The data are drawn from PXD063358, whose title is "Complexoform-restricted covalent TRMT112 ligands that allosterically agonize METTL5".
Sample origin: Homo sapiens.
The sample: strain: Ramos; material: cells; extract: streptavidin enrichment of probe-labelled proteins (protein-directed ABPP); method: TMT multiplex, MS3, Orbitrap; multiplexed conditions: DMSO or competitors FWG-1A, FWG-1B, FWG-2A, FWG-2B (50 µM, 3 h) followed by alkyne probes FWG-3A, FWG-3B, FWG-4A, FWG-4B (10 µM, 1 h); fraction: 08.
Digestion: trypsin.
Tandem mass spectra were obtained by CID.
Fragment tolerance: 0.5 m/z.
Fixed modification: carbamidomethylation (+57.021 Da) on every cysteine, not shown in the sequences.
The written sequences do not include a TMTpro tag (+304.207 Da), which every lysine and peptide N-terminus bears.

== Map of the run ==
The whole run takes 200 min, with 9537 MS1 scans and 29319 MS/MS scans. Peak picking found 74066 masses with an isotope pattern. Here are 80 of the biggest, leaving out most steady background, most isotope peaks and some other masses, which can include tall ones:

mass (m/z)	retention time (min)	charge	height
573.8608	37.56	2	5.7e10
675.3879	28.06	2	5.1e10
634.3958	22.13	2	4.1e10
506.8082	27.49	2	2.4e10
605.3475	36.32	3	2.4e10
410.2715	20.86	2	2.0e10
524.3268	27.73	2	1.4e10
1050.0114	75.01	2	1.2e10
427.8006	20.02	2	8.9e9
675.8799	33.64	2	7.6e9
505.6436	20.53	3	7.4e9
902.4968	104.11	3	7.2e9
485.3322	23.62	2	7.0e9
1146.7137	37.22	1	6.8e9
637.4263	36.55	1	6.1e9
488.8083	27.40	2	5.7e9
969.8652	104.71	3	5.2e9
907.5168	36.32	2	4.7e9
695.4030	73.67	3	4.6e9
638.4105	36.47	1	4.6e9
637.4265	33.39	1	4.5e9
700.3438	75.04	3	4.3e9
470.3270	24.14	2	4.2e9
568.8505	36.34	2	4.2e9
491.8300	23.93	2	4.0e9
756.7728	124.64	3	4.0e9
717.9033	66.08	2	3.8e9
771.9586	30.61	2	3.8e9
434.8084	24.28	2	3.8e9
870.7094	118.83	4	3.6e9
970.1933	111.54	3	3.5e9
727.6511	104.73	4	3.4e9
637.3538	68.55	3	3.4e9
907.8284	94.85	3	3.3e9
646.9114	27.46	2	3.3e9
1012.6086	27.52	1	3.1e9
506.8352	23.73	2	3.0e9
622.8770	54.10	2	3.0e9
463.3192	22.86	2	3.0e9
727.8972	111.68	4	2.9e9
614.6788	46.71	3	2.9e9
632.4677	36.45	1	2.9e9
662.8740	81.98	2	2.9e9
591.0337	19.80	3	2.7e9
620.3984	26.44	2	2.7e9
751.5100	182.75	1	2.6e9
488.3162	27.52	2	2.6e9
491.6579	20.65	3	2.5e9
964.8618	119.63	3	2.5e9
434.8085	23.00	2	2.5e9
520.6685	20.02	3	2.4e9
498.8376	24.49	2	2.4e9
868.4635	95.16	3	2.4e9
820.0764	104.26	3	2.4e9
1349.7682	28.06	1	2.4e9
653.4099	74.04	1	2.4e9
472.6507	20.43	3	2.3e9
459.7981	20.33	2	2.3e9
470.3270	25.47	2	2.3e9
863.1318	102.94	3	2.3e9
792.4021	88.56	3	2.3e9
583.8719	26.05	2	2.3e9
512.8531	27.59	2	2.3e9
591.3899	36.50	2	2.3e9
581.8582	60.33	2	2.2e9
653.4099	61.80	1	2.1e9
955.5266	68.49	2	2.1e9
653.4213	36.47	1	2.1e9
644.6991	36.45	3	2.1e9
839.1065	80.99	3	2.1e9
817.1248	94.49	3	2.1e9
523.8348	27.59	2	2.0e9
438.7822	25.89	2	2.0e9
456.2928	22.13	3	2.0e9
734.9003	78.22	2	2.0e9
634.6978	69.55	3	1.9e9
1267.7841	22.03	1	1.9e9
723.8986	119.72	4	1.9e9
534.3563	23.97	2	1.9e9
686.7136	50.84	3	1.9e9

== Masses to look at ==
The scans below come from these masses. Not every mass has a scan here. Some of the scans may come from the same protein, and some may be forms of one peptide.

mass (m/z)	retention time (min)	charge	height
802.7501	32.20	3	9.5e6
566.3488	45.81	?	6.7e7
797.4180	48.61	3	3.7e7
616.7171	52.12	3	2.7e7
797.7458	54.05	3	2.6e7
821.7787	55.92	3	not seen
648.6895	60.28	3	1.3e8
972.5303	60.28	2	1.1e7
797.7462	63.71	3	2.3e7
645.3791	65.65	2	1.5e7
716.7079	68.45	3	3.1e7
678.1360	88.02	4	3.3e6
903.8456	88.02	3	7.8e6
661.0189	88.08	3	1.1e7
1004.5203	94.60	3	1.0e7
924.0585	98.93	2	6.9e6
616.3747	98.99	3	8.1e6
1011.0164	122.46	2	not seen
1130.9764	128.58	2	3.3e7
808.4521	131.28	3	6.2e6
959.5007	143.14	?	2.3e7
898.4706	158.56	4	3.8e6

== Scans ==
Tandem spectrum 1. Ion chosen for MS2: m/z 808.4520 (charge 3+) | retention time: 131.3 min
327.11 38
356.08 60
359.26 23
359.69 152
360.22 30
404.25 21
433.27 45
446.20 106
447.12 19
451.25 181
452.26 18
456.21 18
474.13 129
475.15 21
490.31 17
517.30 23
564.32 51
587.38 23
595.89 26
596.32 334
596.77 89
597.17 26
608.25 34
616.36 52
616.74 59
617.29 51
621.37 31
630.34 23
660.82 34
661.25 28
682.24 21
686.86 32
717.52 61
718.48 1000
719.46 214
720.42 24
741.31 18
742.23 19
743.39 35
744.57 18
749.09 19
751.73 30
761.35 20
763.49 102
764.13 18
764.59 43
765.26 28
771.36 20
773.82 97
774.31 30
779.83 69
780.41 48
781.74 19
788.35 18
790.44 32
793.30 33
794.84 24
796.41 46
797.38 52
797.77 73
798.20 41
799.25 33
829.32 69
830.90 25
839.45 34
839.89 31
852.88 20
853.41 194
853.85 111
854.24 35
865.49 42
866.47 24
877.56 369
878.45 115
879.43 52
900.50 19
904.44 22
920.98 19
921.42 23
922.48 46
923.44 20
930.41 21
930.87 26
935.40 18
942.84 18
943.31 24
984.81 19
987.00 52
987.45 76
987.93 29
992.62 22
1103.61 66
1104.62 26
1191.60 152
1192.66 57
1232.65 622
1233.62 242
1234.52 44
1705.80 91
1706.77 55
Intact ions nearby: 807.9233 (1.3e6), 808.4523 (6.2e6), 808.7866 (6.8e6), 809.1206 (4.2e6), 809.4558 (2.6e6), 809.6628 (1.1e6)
Proposed peptides: {"VLVFNPEEPDGGFPGLK": "99%"}
From: Kinesin-like protein KIF18B (KIF18B, Q86Y91)
Ions assigned: 359.69 [y4^2] | 404.25 [b1] | 451.25 [y1] | 452.26 [y1 M+1] | 517.30 [b2] | 564.32 [y2] | 596.32 [y9^2] | 616.36 [b3] | 621.37 [y3] | 660.82 [y10^2] | 718.48 [y4] | 719.46 [y4 M+1] | 763.49 [b4] | 773.82 [y12^2] | 779.83 [b12^2] | 830.90 [y13^2] | 853.41 [b13^2] | 865.49 [y5] | 866.47 [y5 M+1] | 877.56 [b5] | 878.45 [b5 M+1] | 921.42 [b15-H2O^2] | 922.48 [y6] | 923.44 [y6 M+1] | 930.41 [b15^2] | 987.00 [b16^2] | 1103.61 [b7] | 1104.62 [b7 M+1] | 1191.60 [y9] | 1192.66 [y9 M+1] | 1232.65 [b8] | 1233.62 [b8 M+1] | 1705.80 [b13] | 1706.77 [b13 M+1]

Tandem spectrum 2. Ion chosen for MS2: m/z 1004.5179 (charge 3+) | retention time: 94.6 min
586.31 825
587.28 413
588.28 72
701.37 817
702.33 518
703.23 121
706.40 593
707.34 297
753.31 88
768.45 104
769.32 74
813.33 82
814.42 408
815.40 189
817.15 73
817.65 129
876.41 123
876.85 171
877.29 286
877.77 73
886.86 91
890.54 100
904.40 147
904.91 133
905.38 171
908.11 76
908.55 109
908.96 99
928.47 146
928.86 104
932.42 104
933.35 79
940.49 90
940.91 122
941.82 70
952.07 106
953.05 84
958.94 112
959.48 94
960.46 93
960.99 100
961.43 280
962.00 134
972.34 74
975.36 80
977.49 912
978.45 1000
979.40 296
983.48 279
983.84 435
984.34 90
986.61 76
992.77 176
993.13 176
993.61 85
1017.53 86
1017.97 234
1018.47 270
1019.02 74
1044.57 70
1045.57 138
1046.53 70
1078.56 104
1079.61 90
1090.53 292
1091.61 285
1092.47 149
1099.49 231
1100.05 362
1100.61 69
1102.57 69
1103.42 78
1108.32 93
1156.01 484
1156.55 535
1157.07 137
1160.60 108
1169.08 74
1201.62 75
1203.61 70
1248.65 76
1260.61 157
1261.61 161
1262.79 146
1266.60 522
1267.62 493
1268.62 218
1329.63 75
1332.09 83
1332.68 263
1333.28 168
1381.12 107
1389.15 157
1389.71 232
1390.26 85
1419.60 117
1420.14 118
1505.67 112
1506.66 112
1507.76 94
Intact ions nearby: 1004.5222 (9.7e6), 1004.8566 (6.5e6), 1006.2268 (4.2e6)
Proposed peptides: {"AASTAPSSTSTPAASSAGLIYIDPSN[Deamidated]LR": "50%"}
From: E3 ubiquitin-protein ligase UBR5 (UBR5, O95071), if the peptide is right
Ions assigned: 587.28 [y5] | 588.28 [y5 M+1] | 702.33 [y6] | 703.23 [y6 M+1] | 706.40 [b5] | 707.34 [b5 M+1] | 815.40 [y7] | 890.54 [b7] | 904.40 [b18^2] | 952.07 [b19-H2O^2] | 959.48 [b8-H2O] | 960.99 [b19^2] | 977.49 [b8] | 978.45 [y8] | 979.40 [y8 M+1] | 1017.53 [b20^2] | 1018.47 [y20^2] | 1078.56 [b9] | 1079.61 [b9 M+1] | 1156.01 [b22^2] | 1248.65 [b11-H2O] | 1261.61 [y11] | 1262.79 [y11 M+1] | 1266.60 [b11] | 1267.62 [b11 M+1] | 1332.68 [y12] | 1419.60 [y13 or b27^2] | 1505.67 [b14]

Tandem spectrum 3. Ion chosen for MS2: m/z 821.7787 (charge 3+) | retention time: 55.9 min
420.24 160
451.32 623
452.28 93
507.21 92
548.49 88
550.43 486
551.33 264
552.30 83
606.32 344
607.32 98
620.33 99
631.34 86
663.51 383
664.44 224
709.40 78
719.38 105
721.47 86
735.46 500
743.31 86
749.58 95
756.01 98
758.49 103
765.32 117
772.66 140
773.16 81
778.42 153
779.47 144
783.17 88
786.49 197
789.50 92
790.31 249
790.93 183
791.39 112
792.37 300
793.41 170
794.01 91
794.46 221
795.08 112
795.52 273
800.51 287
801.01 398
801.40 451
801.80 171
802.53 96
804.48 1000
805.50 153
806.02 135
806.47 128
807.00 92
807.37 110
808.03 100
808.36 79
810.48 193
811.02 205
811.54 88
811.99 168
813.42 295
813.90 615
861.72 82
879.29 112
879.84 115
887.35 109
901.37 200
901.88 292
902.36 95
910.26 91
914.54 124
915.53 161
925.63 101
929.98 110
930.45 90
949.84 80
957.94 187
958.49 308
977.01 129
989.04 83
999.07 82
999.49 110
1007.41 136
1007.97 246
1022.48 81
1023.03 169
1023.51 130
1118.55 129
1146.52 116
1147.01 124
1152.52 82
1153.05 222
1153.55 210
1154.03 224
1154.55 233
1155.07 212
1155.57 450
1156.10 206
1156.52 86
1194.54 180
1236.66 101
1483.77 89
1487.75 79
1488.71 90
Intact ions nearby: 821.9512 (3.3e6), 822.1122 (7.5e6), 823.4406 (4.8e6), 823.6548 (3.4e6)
Proposed peptides: {"DSVWGSGGGQQSVNHLVK": "90%"}
From: Programmed cell death protein 4 (PDCD4, Q53EL6)
Ions assigned: 420.24 [b1] | 451.32 [y1] | 452.28 [y1 M+1] | 507.21 [b2] | 550.43 [y2] | 606.32 [b3] | 607.32 [b3 M+1] | 663.51 [y3] | 792.37 [b4] | 793.41 [b4 M+1] | 800.51 [y4] | 808.03 [y13^2] | 914.54 [y5] | 929.98 [y15^2] | 1023.03 [y17^2]

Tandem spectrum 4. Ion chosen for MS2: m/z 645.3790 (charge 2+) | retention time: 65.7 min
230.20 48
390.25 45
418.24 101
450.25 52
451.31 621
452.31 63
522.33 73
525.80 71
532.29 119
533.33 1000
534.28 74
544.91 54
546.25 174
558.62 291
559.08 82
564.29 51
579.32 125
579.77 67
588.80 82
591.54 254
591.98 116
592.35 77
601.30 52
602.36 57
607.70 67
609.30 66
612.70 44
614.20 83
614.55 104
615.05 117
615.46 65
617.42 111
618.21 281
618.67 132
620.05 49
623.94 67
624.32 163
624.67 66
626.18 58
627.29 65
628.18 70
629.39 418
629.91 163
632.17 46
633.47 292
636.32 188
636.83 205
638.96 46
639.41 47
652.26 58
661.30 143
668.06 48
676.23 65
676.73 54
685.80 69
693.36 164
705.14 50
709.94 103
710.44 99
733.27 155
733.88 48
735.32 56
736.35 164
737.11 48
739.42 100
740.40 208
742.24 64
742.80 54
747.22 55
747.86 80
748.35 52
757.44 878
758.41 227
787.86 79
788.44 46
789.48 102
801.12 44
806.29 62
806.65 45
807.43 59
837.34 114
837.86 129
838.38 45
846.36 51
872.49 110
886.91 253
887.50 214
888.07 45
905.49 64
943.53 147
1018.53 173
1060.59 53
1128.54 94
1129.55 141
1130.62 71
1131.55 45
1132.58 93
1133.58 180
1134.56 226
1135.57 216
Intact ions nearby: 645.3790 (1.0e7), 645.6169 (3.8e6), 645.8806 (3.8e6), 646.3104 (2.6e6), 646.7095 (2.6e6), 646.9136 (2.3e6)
Proposed peptides: {"LDQPFIPR": "99%"}
From: Kinesin-like protein KIF18B (KIF18B, Q86Y91)
Ions assigned: 390.25 [a1] | 418.24 [b1] | 532.29 [y4] | 533.33 [b2] | 534.28 [b2 M+1] | 629.39 [y5] | 633.47 [a3] | 636.32 [p-H2O^2] | 661.30 [b3] | 740.40 [b4-H2O or y6-NH3] | 757.44 [y6] | 872.49 [y7] | 887.50 [b5-H2O] | 905.49 [b5] | 1018.53 [b6]

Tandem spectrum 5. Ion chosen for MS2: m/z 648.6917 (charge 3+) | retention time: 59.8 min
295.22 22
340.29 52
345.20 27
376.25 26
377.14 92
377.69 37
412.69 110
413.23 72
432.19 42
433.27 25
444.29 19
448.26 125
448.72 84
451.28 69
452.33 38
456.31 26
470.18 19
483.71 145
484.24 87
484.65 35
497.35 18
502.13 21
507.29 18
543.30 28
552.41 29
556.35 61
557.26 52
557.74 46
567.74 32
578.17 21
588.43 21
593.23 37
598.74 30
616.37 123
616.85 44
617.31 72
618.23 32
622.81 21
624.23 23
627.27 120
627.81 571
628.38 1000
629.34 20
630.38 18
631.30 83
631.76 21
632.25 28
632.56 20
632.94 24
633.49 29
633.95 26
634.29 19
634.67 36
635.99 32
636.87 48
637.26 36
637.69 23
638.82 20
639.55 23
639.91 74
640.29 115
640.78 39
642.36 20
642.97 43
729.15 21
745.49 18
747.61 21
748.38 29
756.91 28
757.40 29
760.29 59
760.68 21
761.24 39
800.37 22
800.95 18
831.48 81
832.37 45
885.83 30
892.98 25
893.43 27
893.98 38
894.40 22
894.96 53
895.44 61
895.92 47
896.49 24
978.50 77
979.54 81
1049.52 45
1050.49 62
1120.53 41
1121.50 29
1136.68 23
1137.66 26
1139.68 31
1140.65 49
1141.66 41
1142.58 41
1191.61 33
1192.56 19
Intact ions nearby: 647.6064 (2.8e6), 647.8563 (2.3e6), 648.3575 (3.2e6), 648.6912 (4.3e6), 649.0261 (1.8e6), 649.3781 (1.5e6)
Proposed peptides: {"TPLHAAAFADNVSGLR": "99%"}
From: Serine/threonine-protein phosphatase 6 regulatory ankyrin repeat subunit C (ANKRD52, Q8NB46)
Ions assigned: 345.20 [y3] | 377.14 [b4^2] | 412.69 [b5^2] | 432.19 [y4] | 448.26 [b6^2] | 483.71 [b7^2] | 616.37 [b3] | 627.27 [y6-H2O] | 628.38 [y6-NH3] | 629.34 [y6-NH3 M+1] | 760.29 [y7] | 831.48 [y8] | 832.37 [y8 M+1] | 895.44 [b6] | 978.50 [y9] | 1049.52 [y10] | 1120.53 [y11] | 1121.50 [y11 M+1] | 1191.61 [y12] | 1192.56 [y12 M+1]

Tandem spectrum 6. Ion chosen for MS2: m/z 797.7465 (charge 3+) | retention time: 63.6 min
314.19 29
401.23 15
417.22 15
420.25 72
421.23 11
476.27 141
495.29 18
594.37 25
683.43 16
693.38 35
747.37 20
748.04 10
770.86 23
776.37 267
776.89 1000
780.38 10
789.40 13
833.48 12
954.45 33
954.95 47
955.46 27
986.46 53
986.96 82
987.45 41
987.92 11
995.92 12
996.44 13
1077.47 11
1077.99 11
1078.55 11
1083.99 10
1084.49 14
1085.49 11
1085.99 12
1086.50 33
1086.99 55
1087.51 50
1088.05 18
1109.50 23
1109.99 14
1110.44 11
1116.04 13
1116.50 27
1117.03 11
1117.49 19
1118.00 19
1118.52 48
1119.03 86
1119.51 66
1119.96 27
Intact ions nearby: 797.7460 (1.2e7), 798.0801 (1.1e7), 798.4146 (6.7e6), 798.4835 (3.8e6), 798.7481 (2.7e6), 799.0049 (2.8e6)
Proposed peptides: {"N[Deamidated]GGNVLQM[Oxidation]MYEKPER": "40%"}
From: Deoxycytidine kinase (DCK, P27707), if the peptide is right
Ions assigned: 420.25 [b1] | 421.23 [b1 M+1] | 693.38 [y8-H2O^2] | 747.37 [b5] | 770.86 [b11-H2O^2] | 986.46 [y14^2] | 1118.52 [b8-NH3]

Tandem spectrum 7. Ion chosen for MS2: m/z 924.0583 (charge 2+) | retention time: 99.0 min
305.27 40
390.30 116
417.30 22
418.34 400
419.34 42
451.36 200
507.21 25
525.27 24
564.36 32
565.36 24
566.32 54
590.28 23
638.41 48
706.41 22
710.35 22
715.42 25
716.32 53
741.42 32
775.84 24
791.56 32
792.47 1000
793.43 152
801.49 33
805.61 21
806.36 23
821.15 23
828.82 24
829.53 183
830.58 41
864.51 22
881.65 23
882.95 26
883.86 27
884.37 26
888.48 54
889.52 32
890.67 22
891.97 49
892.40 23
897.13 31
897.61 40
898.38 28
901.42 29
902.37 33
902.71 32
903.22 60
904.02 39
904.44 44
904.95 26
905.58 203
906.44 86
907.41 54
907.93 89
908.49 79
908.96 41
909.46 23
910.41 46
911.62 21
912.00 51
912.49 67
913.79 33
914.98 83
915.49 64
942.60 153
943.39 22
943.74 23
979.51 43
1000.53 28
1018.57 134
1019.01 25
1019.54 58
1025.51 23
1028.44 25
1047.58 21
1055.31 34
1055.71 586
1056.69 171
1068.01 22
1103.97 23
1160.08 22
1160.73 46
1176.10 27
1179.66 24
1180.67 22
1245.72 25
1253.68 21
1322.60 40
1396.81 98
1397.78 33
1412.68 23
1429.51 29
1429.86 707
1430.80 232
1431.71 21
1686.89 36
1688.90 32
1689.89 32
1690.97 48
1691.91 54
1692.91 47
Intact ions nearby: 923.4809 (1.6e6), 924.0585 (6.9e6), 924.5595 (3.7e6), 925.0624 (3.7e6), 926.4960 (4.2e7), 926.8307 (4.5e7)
Proposed peptides: {"IPSNILLPEDK": "99%"}
From: Protein MIS12 homolog (MIS12, Q9H081)
Ions assigned: 390.30 [a1] | 418.34 [b1] | 419.34 [b1 M+1] | 451.36 [y1] | 715.42 [y10^2] | 792.47 [y4] | 793.43 [y4 M+1] | 829.53 [b5] | 830.58 [b5 M+1] | 888.48 [y5-NH3] | 889.52 [y5-NH3 M+1] | 905.58 [y5] | 906.44 [y5 M+1] | 914.98 [p-H2O^2] | 942.60 [b6] | 1000.53 [y6-H2O] | 1018.57 [y6] | 1055.71 [b7] | 1056.69 [b7 M+1] | 1245.72 [y8] | 1396.81 [b10] | 1397.78 [b10 M+1] | 1429.86 [y10] | 1430.80 [y10 M+1]

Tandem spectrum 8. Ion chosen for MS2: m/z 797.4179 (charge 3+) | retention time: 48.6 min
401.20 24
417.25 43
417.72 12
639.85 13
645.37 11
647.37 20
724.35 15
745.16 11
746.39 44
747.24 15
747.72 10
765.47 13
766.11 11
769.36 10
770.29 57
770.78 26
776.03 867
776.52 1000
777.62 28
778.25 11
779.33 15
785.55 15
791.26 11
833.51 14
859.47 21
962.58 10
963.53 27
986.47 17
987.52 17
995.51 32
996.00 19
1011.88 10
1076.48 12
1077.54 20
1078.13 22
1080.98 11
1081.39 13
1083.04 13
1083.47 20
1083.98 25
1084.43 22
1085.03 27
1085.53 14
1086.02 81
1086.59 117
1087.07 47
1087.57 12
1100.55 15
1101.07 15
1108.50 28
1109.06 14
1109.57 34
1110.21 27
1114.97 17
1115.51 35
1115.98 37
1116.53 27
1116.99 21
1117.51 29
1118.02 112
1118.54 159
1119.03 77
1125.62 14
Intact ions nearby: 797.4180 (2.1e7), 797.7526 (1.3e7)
Proposed peptides: {"NGGNVLQMM[Oxidation]YEKPER": "70%", "NGGNVLQM[Oxidation]MYEKPER": "20%"}
Same sequence; the site is what is uncertain.
From: Deoxycytidine kinase (DCK, P27707)
Ions assigned, taking the likeliest candidate: 401.20 [y3] | 417.25 [y4^2] | 647.37 [b4] | 746.39 [b5] | 747.24 [b5 M+1] | 859.47 [b6] | 995.51 [b12^2] | 1118.54 [b8]

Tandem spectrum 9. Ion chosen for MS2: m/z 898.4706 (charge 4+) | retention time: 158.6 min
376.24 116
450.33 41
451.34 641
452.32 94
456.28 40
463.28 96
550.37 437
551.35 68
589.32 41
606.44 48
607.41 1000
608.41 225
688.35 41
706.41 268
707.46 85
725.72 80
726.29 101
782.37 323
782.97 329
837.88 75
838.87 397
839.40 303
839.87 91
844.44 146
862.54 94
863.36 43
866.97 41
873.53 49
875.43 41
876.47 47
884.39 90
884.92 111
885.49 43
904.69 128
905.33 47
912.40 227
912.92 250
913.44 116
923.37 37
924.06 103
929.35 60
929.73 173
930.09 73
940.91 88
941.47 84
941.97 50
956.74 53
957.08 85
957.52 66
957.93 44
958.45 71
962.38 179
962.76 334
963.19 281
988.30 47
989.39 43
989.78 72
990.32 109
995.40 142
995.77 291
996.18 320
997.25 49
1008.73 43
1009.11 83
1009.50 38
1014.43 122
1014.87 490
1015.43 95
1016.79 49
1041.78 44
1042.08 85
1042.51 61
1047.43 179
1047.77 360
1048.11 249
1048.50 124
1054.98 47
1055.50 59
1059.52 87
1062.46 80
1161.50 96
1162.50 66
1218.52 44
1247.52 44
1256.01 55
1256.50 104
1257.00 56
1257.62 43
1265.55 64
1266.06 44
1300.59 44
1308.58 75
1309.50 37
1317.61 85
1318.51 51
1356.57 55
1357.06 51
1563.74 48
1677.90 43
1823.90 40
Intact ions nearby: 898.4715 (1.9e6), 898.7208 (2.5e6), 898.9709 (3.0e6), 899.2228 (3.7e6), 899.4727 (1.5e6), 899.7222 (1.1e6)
Proposed peptides: {"ASPGNLSQFEDILFGNNDM[Oxidation]SASIGVVGVK": "90%"}
From: DNA mismatch repair protein Msh2 (MSH2, P43246)
Ions assigned: 376.24 [b1] | 451.34 [y1] | 452.32 [y1 M+1] | 463.28 [b2] | 550.37 [y2] | 551.35 [y2 M+1] | 607.41 [y3] | 608.41 [y3 M+1] | 706.41 [y4] | 707.46 [y4 M+1] | 782.37 [b12^2] | 838.87 [b13^2] | 844.44 [b6] | 862.54 [y6] | 863.36 [y6 M+1] | 875.43 [y15-H2O^2] | 884.92 [y15^2] | 912.92 [b14^2] | 940.91 [b15^2] | 1014.87 [y17^2] | 1042.51 [b8-NH3] | 1054.98 [b17^2] | 1059.52 [b8] | 1308.58 [b22^2] | 1317.61 [b10-H2O] | 1318.51 [b10-H2O M+1] | 1563.74 [b12] | 1823.90 [b14]

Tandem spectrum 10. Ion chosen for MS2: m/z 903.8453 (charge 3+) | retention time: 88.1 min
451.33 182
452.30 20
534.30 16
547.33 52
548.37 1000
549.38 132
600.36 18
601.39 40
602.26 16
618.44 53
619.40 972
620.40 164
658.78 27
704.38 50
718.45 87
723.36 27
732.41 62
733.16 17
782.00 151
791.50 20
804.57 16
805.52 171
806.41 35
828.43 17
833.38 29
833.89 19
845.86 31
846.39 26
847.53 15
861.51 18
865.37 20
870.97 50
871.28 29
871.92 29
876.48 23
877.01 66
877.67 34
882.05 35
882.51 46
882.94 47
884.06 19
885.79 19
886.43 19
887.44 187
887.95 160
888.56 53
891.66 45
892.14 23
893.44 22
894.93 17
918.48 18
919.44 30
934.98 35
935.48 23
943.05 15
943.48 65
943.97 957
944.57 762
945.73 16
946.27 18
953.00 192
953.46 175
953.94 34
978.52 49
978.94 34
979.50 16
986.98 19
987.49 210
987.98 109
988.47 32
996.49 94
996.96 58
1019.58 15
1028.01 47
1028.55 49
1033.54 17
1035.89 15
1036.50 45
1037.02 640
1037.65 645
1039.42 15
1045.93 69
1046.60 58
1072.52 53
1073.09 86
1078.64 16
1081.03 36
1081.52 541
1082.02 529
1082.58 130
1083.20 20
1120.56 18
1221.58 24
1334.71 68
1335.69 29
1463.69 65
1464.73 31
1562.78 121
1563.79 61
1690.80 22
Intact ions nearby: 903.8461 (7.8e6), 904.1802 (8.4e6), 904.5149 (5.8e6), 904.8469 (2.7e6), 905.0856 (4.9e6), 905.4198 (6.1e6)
Proposed peptides: {"GTAGLSQNSTLEVQTLSVAPK": "99%"}
From: Gasdermin-A (GSDMA, Q96QA5)
Ions assigned: 451.33 [y1] | 452.30 [y1 M+1] | 548.37 [y2] | 549.38 [y2 M+1] | 601.39 [y3-H2O] | 602.26 [y3-H2O M+1] | 619.40 [y3] | 620.40 [y3 M+1] | 704.38 [b5] | 718.45 [y4] | 723.36 [b12-H2O^2] | 732.41 [b12^2] | 782.00 [b13^2] | 791.50 [b6] | 805.52 [y5] | 806.41 [y5 M+1] | 845.86 [b14^2] | 919.44 [b7] | 943.97 [b16-H2O^2] | 953.00 [b16^2] | 987.49 [b17-H2O^2] | 996.49 [b17^2] | 1037.02 [b18-H2O^2] | 1081.52 [b19^2] | 1221.58 [b10] | 1334.71 [b11] | 1335.69 [b11 M+1] | 1463.69 [b12] | 1464.73 [b12 M+1] | 1562.78 [b13] | 1563.79 [b13 M+1] | 1690.80 [b14]

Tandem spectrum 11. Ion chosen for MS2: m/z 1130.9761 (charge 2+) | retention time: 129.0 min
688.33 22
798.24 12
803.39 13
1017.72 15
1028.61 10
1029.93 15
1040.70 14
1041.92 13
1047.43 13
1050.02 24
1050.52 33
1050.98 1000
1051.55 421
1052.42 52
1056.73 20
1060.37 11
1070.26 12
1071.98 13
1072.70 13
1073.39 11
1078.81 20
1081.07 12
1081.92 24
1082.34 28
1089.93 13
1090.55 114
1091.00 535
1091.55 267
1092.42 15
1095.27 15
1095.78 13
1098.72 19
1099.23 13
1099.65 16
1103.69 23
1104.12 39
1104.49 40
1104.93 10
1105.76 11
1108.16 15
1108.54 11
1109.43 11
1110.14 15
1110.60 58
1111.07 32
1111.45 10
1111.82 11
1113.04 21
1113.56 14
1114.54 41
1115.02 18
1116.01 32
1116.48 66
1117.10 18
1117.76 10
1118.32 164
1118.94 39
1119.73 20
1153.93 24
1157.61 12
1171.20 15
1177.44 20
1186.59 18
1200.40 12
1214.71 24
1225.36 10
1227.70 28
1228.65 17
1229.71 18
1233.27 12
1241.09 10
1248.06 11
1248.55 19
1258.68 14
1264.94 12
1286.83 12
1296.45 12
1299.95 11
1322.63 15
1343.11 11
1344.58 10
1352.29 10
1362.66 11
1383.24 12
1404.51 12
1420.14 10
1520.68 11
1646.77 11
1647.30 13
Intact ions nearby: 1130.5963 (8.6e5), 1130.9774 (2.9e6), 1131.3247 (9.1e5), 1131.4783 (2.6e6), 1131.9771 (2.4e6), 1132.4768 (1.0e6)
Proposed peptides: no peptide assigned

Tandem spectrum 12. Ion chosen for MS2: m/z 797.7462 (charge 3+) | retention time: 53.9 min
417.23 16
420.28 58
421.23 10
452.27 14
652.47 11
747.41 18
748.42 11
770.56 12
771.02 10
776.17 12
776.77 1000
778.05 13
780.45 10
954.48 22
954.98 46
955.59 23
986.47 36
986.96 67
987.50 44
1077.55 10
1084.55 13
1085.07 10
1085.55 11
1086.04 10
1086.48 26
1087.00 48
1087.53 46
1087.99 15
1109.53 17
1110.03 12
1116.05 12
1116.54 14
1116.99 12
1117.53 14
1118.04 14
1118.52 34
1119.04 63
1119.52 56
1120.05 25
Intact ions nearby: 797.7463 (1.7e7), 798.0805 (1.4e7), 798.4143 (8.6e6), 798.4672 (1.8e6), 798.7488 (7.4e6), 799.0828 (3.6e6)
Proposed peptides: {"N[Deamidated]GGNVLQMM[Oxidation]YEKPER": "30%", "N[Deamidated]GGNVLQM[Oxidation]MYEKPER": "15%"}
Same sequence; the site is what is uncertain.
From: Deoxycytidine kinase (DCK, P27707), if the peptide is right
Ions assigned, taking the likeliest candidate: 420.28 [b1] | 421.23 [b1 M+1] | 986.47 [y14^2] | 1119.52 [b8]

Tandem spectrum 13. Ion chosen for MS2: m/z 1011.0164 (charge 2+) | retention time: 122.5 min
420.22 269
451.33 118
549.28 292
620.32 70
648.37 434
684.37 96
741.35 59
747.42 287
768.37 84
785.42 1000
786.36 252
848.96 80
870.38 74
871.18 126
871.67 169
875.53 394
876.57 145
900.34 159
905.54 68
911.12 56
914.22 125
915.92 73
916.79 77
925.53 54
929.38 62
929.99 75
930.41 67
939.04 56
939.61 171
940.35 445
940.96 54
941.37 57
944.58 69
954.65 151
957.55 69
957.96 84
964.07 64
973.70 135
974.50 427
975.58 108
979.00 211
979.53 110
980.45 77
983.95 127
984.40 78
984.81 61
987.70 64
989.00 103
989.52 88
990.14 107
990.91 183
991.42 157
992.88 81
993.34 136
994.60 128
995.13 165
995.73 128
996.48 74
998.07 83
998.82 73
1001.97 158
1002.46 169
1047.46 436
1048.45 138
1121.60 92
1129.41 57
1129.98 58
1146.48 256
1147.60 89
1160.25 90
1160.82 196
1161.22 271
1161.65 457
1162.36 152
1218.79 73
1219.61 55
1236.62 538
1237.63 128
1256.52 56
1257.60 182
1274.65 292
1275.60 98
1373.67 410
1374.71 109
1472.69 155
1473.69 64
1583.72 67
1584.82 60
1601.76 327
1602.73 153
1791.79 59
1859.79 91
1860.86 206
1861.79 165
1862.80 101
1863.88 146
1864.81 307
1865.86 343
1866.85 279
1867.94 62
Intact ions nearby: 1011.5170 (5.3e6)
Proposed peptides: {"DEVVQVFDTSQFFR": "99%"}
From: Interferon regulatory factor 8 (IRF8, Q02556)
Ions assigned: 420.22 [b1] | 549.28 [b2] | 620.32 [a3] | 648.37 [b3] | 684.37 [y5] | 747.42 [b4] | 768.37 [y6-NH3] | 785.42 [y6] | 786.36 [y6 M+1] | 875.53 [b5] | 876.57 [b5 M+1] | 900.34 [y7] | 957.55 [b6-NH3] | 974.50 [b6] | 975.58 [b6 M+1] | 1001.97 [p-H2O^2] | 1047.46 [y8] | 1048.45 [y8 M+1] | 1121.60 [b7] | 1146.48 [y9] | 1147.60 [y9 M+1] | 1236.62 [b8] | 1237.63 [b8 M+1] | 1256.52 [y10-H2O] | 1257.60 [y10-NH3] | 1274.65 [y10] | 1275.60 [y10 M+1] | 1373.67 [y11] | 1374.71 [y11 M+1] | 1472.69 [y12] | 1473.69 [y12 M+1] | 1583.72 [y13-H2O] | 1601.76 [y13] | 1602.73 [y13 M+1]

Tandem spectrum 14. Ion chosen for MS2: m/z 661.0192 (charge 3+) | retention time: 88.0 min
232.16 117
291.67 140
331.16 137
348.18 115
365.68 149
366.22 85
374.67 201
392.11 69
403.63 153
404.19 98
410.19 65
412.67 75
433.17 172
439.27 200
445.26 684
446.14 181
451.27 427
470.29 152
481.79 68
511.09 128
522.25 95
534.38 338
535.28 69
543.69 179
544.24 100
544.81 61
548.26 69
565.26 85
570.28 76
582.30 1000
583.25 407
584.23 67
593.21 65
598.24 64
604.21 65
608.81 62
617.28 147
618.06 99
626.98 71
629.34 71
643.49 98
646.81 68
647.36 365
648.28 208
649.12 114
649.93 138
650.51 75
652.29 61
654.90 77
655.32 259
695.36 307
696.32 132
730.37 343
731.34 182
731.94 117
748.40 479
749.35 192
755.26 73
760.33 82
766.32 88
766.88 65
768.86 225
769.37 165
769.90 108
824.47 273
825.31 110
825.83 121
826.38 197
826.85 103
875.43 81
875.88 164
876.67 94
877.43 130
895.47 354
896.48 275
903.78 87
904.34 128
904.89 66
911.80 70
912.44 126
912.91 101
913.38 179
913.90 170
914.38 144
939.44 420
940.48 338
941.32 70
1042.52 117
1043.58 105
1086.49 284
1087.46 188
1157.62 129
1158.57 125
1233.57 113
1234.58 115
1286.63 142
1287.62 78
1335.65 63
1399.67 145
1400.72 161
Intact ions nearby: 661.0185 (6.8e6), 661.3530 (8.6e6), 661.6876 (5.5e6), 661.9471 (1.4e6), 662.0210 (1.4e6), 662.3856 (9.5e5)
Proposed peptides: {"QTLTFFDELHNVGR": "99%"}
From: Protein MIS12 homolog (MIS12, Q9H081)
Ions assigned: 232.16 [y2] | 291.67 [y5^2] | 331.16 [y3] | 348.18 [y6^2] | 412.67 [y7^2] | 433.17 [b1] | 445.26 [y4] | 446.14 [y4 M+1] | 470.29 [y8^2] | 534.38 [b2] | 535.28 [b2 M+1] | 543.69 [y9^2] | 565.26 [y5-NH3] | 570.28 [b7-H2O^2] | 582.30 [y5] | 583.25 [y5 M+1] | 617.28 [y10^2] | 629.34 [b3-H2O] | 647.36 [b3] | 655.32 [p-H2O^3] | 695.36 [y6] | 696.32 [y6 M+1] | 730.37 [b4-H2O] | 731.34 [b4-H2O M+1] | 748.40 [b4] | 749.35 [b4 M+1] | 768.86 [b10^2] | 824.47 [y7] | 825.31 [y7 M+1] | 826.38 [b11^2] | 875.43 [b12^2] | 877.43 [b5-H2O] | 895.47 [b5] | 939.44 [y8] | 1042.52 [b6] | 1086.49 [y9] | 1087.46 [y9 M+1] | 1157.62 [b7] | 1233.57 [y10] | 1286.63 [b8] | 1287.62 [b8 M+1] | 1399.67 [b9]

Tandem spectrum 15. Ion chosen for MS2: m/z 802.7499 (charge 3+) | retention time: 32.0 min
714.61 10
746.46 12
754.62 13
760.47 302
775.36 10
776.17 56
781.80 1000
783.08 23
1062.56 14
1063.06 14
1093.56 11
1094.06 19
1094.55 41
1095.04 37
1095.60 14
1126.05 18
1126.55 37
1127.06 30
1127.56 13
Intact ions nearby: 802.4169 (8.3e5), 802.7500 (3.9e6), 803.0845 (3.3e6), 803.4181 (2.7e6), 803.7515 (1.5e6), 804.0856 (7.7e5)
Proposed peptides: {"NGGNVLQM[Oxidation]M[Oxidation]YEKPER": "60%"}
From: Deoxycytidine kinase (DCK, P27707), if the peptide is right
Ions assigned: nothing assigned

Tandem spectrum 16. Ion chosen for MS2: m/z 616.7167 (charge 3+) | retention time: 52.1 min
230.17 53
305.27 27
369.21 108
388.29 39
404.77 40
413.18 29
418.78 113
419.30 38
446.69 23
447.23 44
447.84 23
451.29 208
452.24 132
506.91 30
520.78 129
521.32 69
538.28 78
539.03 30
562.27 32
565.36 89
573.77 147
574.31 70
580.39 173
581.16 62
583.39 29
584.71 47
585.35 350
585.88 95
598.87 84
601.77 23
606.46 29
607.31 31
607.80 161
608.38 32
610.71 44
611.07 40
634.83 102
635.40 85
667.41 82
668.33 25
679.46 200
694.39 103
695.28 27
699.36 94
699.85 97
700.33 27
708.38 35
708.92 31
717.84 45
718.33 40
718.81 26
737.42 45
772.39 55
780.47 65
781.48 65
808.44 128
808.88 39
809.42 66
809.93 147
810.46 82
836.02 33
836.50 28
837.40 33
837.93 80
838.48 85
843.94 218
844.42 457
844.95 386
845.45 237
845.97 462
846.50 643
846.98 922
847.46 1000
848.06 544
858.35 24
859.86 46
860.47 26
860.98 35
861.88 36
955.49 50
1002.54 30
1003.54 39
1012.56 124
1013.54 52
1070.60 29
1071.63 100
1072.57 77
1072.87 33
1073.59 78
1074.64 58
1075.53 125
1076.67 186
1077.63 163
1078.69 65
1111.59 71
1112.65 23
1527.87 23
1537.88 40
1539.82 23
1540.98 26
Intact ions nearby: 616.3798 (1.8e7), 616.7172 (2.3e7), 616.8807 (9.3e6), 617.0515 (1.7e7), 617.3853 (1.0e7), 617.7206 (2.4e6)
Proposed peptides: {"KVGFEVEK": "90%"}
From: Ataxin-10 (ATXN10, Q9UBB4)
Ions assigned: 369.21 [b1^2] | 404.77 [y4^2] | 418.78 [b2^2] | 451.29 [y1] | 506.91 [y6^2] | 520.78 [b4^2] | 580.39 [y2] | 585.35 [b5^2] | 634.83 [b6^2] | 679.46 [y3] | 699.85 [b7^2] | 737.42 [b1] | 808.44 [y4] | 836.50 [b2] | 955.49 [y5] | 1012.56 [y6] | 1013.54 [y6 M+1] | 1111.59 [y7] | 1112.65 [y7 M+1]

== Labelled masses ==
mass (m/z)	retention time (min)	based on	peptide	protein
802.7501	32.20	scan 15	NGGNVLQM[Oxidation]M[Oxidation]YEKPER (uncertain)	DCK, if the peptide is right
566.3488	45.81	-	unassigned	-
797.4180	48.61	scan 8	NGGNVLQMM[Oxidation]YEKPER (site uncertain)	DCK
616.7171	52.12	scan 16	KVGFEVEK	ATXN10
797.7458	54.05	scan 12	N[Deamidated]GGNVLQMM[Oxidation]YEKPER (only a guess)	DCK, if the peptide is right
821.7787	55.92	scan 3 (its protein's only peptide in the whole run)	DSVWGSGGGQQSVNHLVK	PDCD4 (rests on one peptide)
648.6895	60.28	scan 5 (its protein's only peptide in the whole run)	TPLHAAAFADNVSGLR	ANKRD52 (rests on one peptide)
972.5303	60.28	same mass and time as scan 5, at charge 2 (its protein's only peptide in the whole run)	TPLHAAAFADNVSGLR	ANKRD52 (rests on one peptide)
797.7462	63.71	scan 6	N[Deamidated]GGNVLQM[Oxidation]MYEKPER (only a guess)	DCK, if the peptide is right
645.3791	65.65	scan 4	LDQPFIPR	KIF18B
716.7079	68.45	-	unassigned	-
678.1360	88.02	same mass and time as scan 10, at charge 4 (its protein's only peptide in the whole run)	GTAGLSQNSTLEVQTLSVAPK	GSDMA (rests on one peptide)
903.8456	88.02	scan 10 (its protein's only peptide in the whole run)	GTAGLSQNSTLEVQTLSVAPK	GSDMA (rests on one peptide)
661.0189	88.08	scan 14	QTLTFFDELHNVGR	MIS12
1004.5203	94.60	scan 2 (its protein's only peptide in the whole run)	AASTAPSSTSTPAASSAGLIYIDPSN[Deamidated]LR (uncertain)	UBR5, if the peptide is right (rests on one peptide)
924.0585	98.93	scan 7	IPSNILLPEDK	MIS12
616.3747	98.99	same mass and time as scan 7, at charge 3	IPSNILLPEDK	MIS12
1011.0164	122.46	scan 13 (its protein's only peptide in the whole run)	DEVVQVFDTSQFFR	IRF8 (rests on one peptide)
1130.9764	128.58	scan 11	unassigned	-
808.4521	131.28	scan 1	VLVFNPEEPDGGFPGLK	KIF18B
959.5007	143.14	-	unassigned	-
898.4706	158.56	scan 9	ASPGNLSQFEDILFGNNDM[Oxidation]SASIGVVGVK	MSH2

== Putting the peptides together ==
- Scans 1 and 4: 2 peptides of Kinesin-like protein KIF18B (KIF18B, Q86Y91). These scans cover residues 37-53 and 752-759 of its 852 residues.
- Scans 7 and 14: 2 peptides of Protein MIS12 homolog (MIS12, Q9H081). These scans cover residues 93-103 and 154-167 of its 205 residues.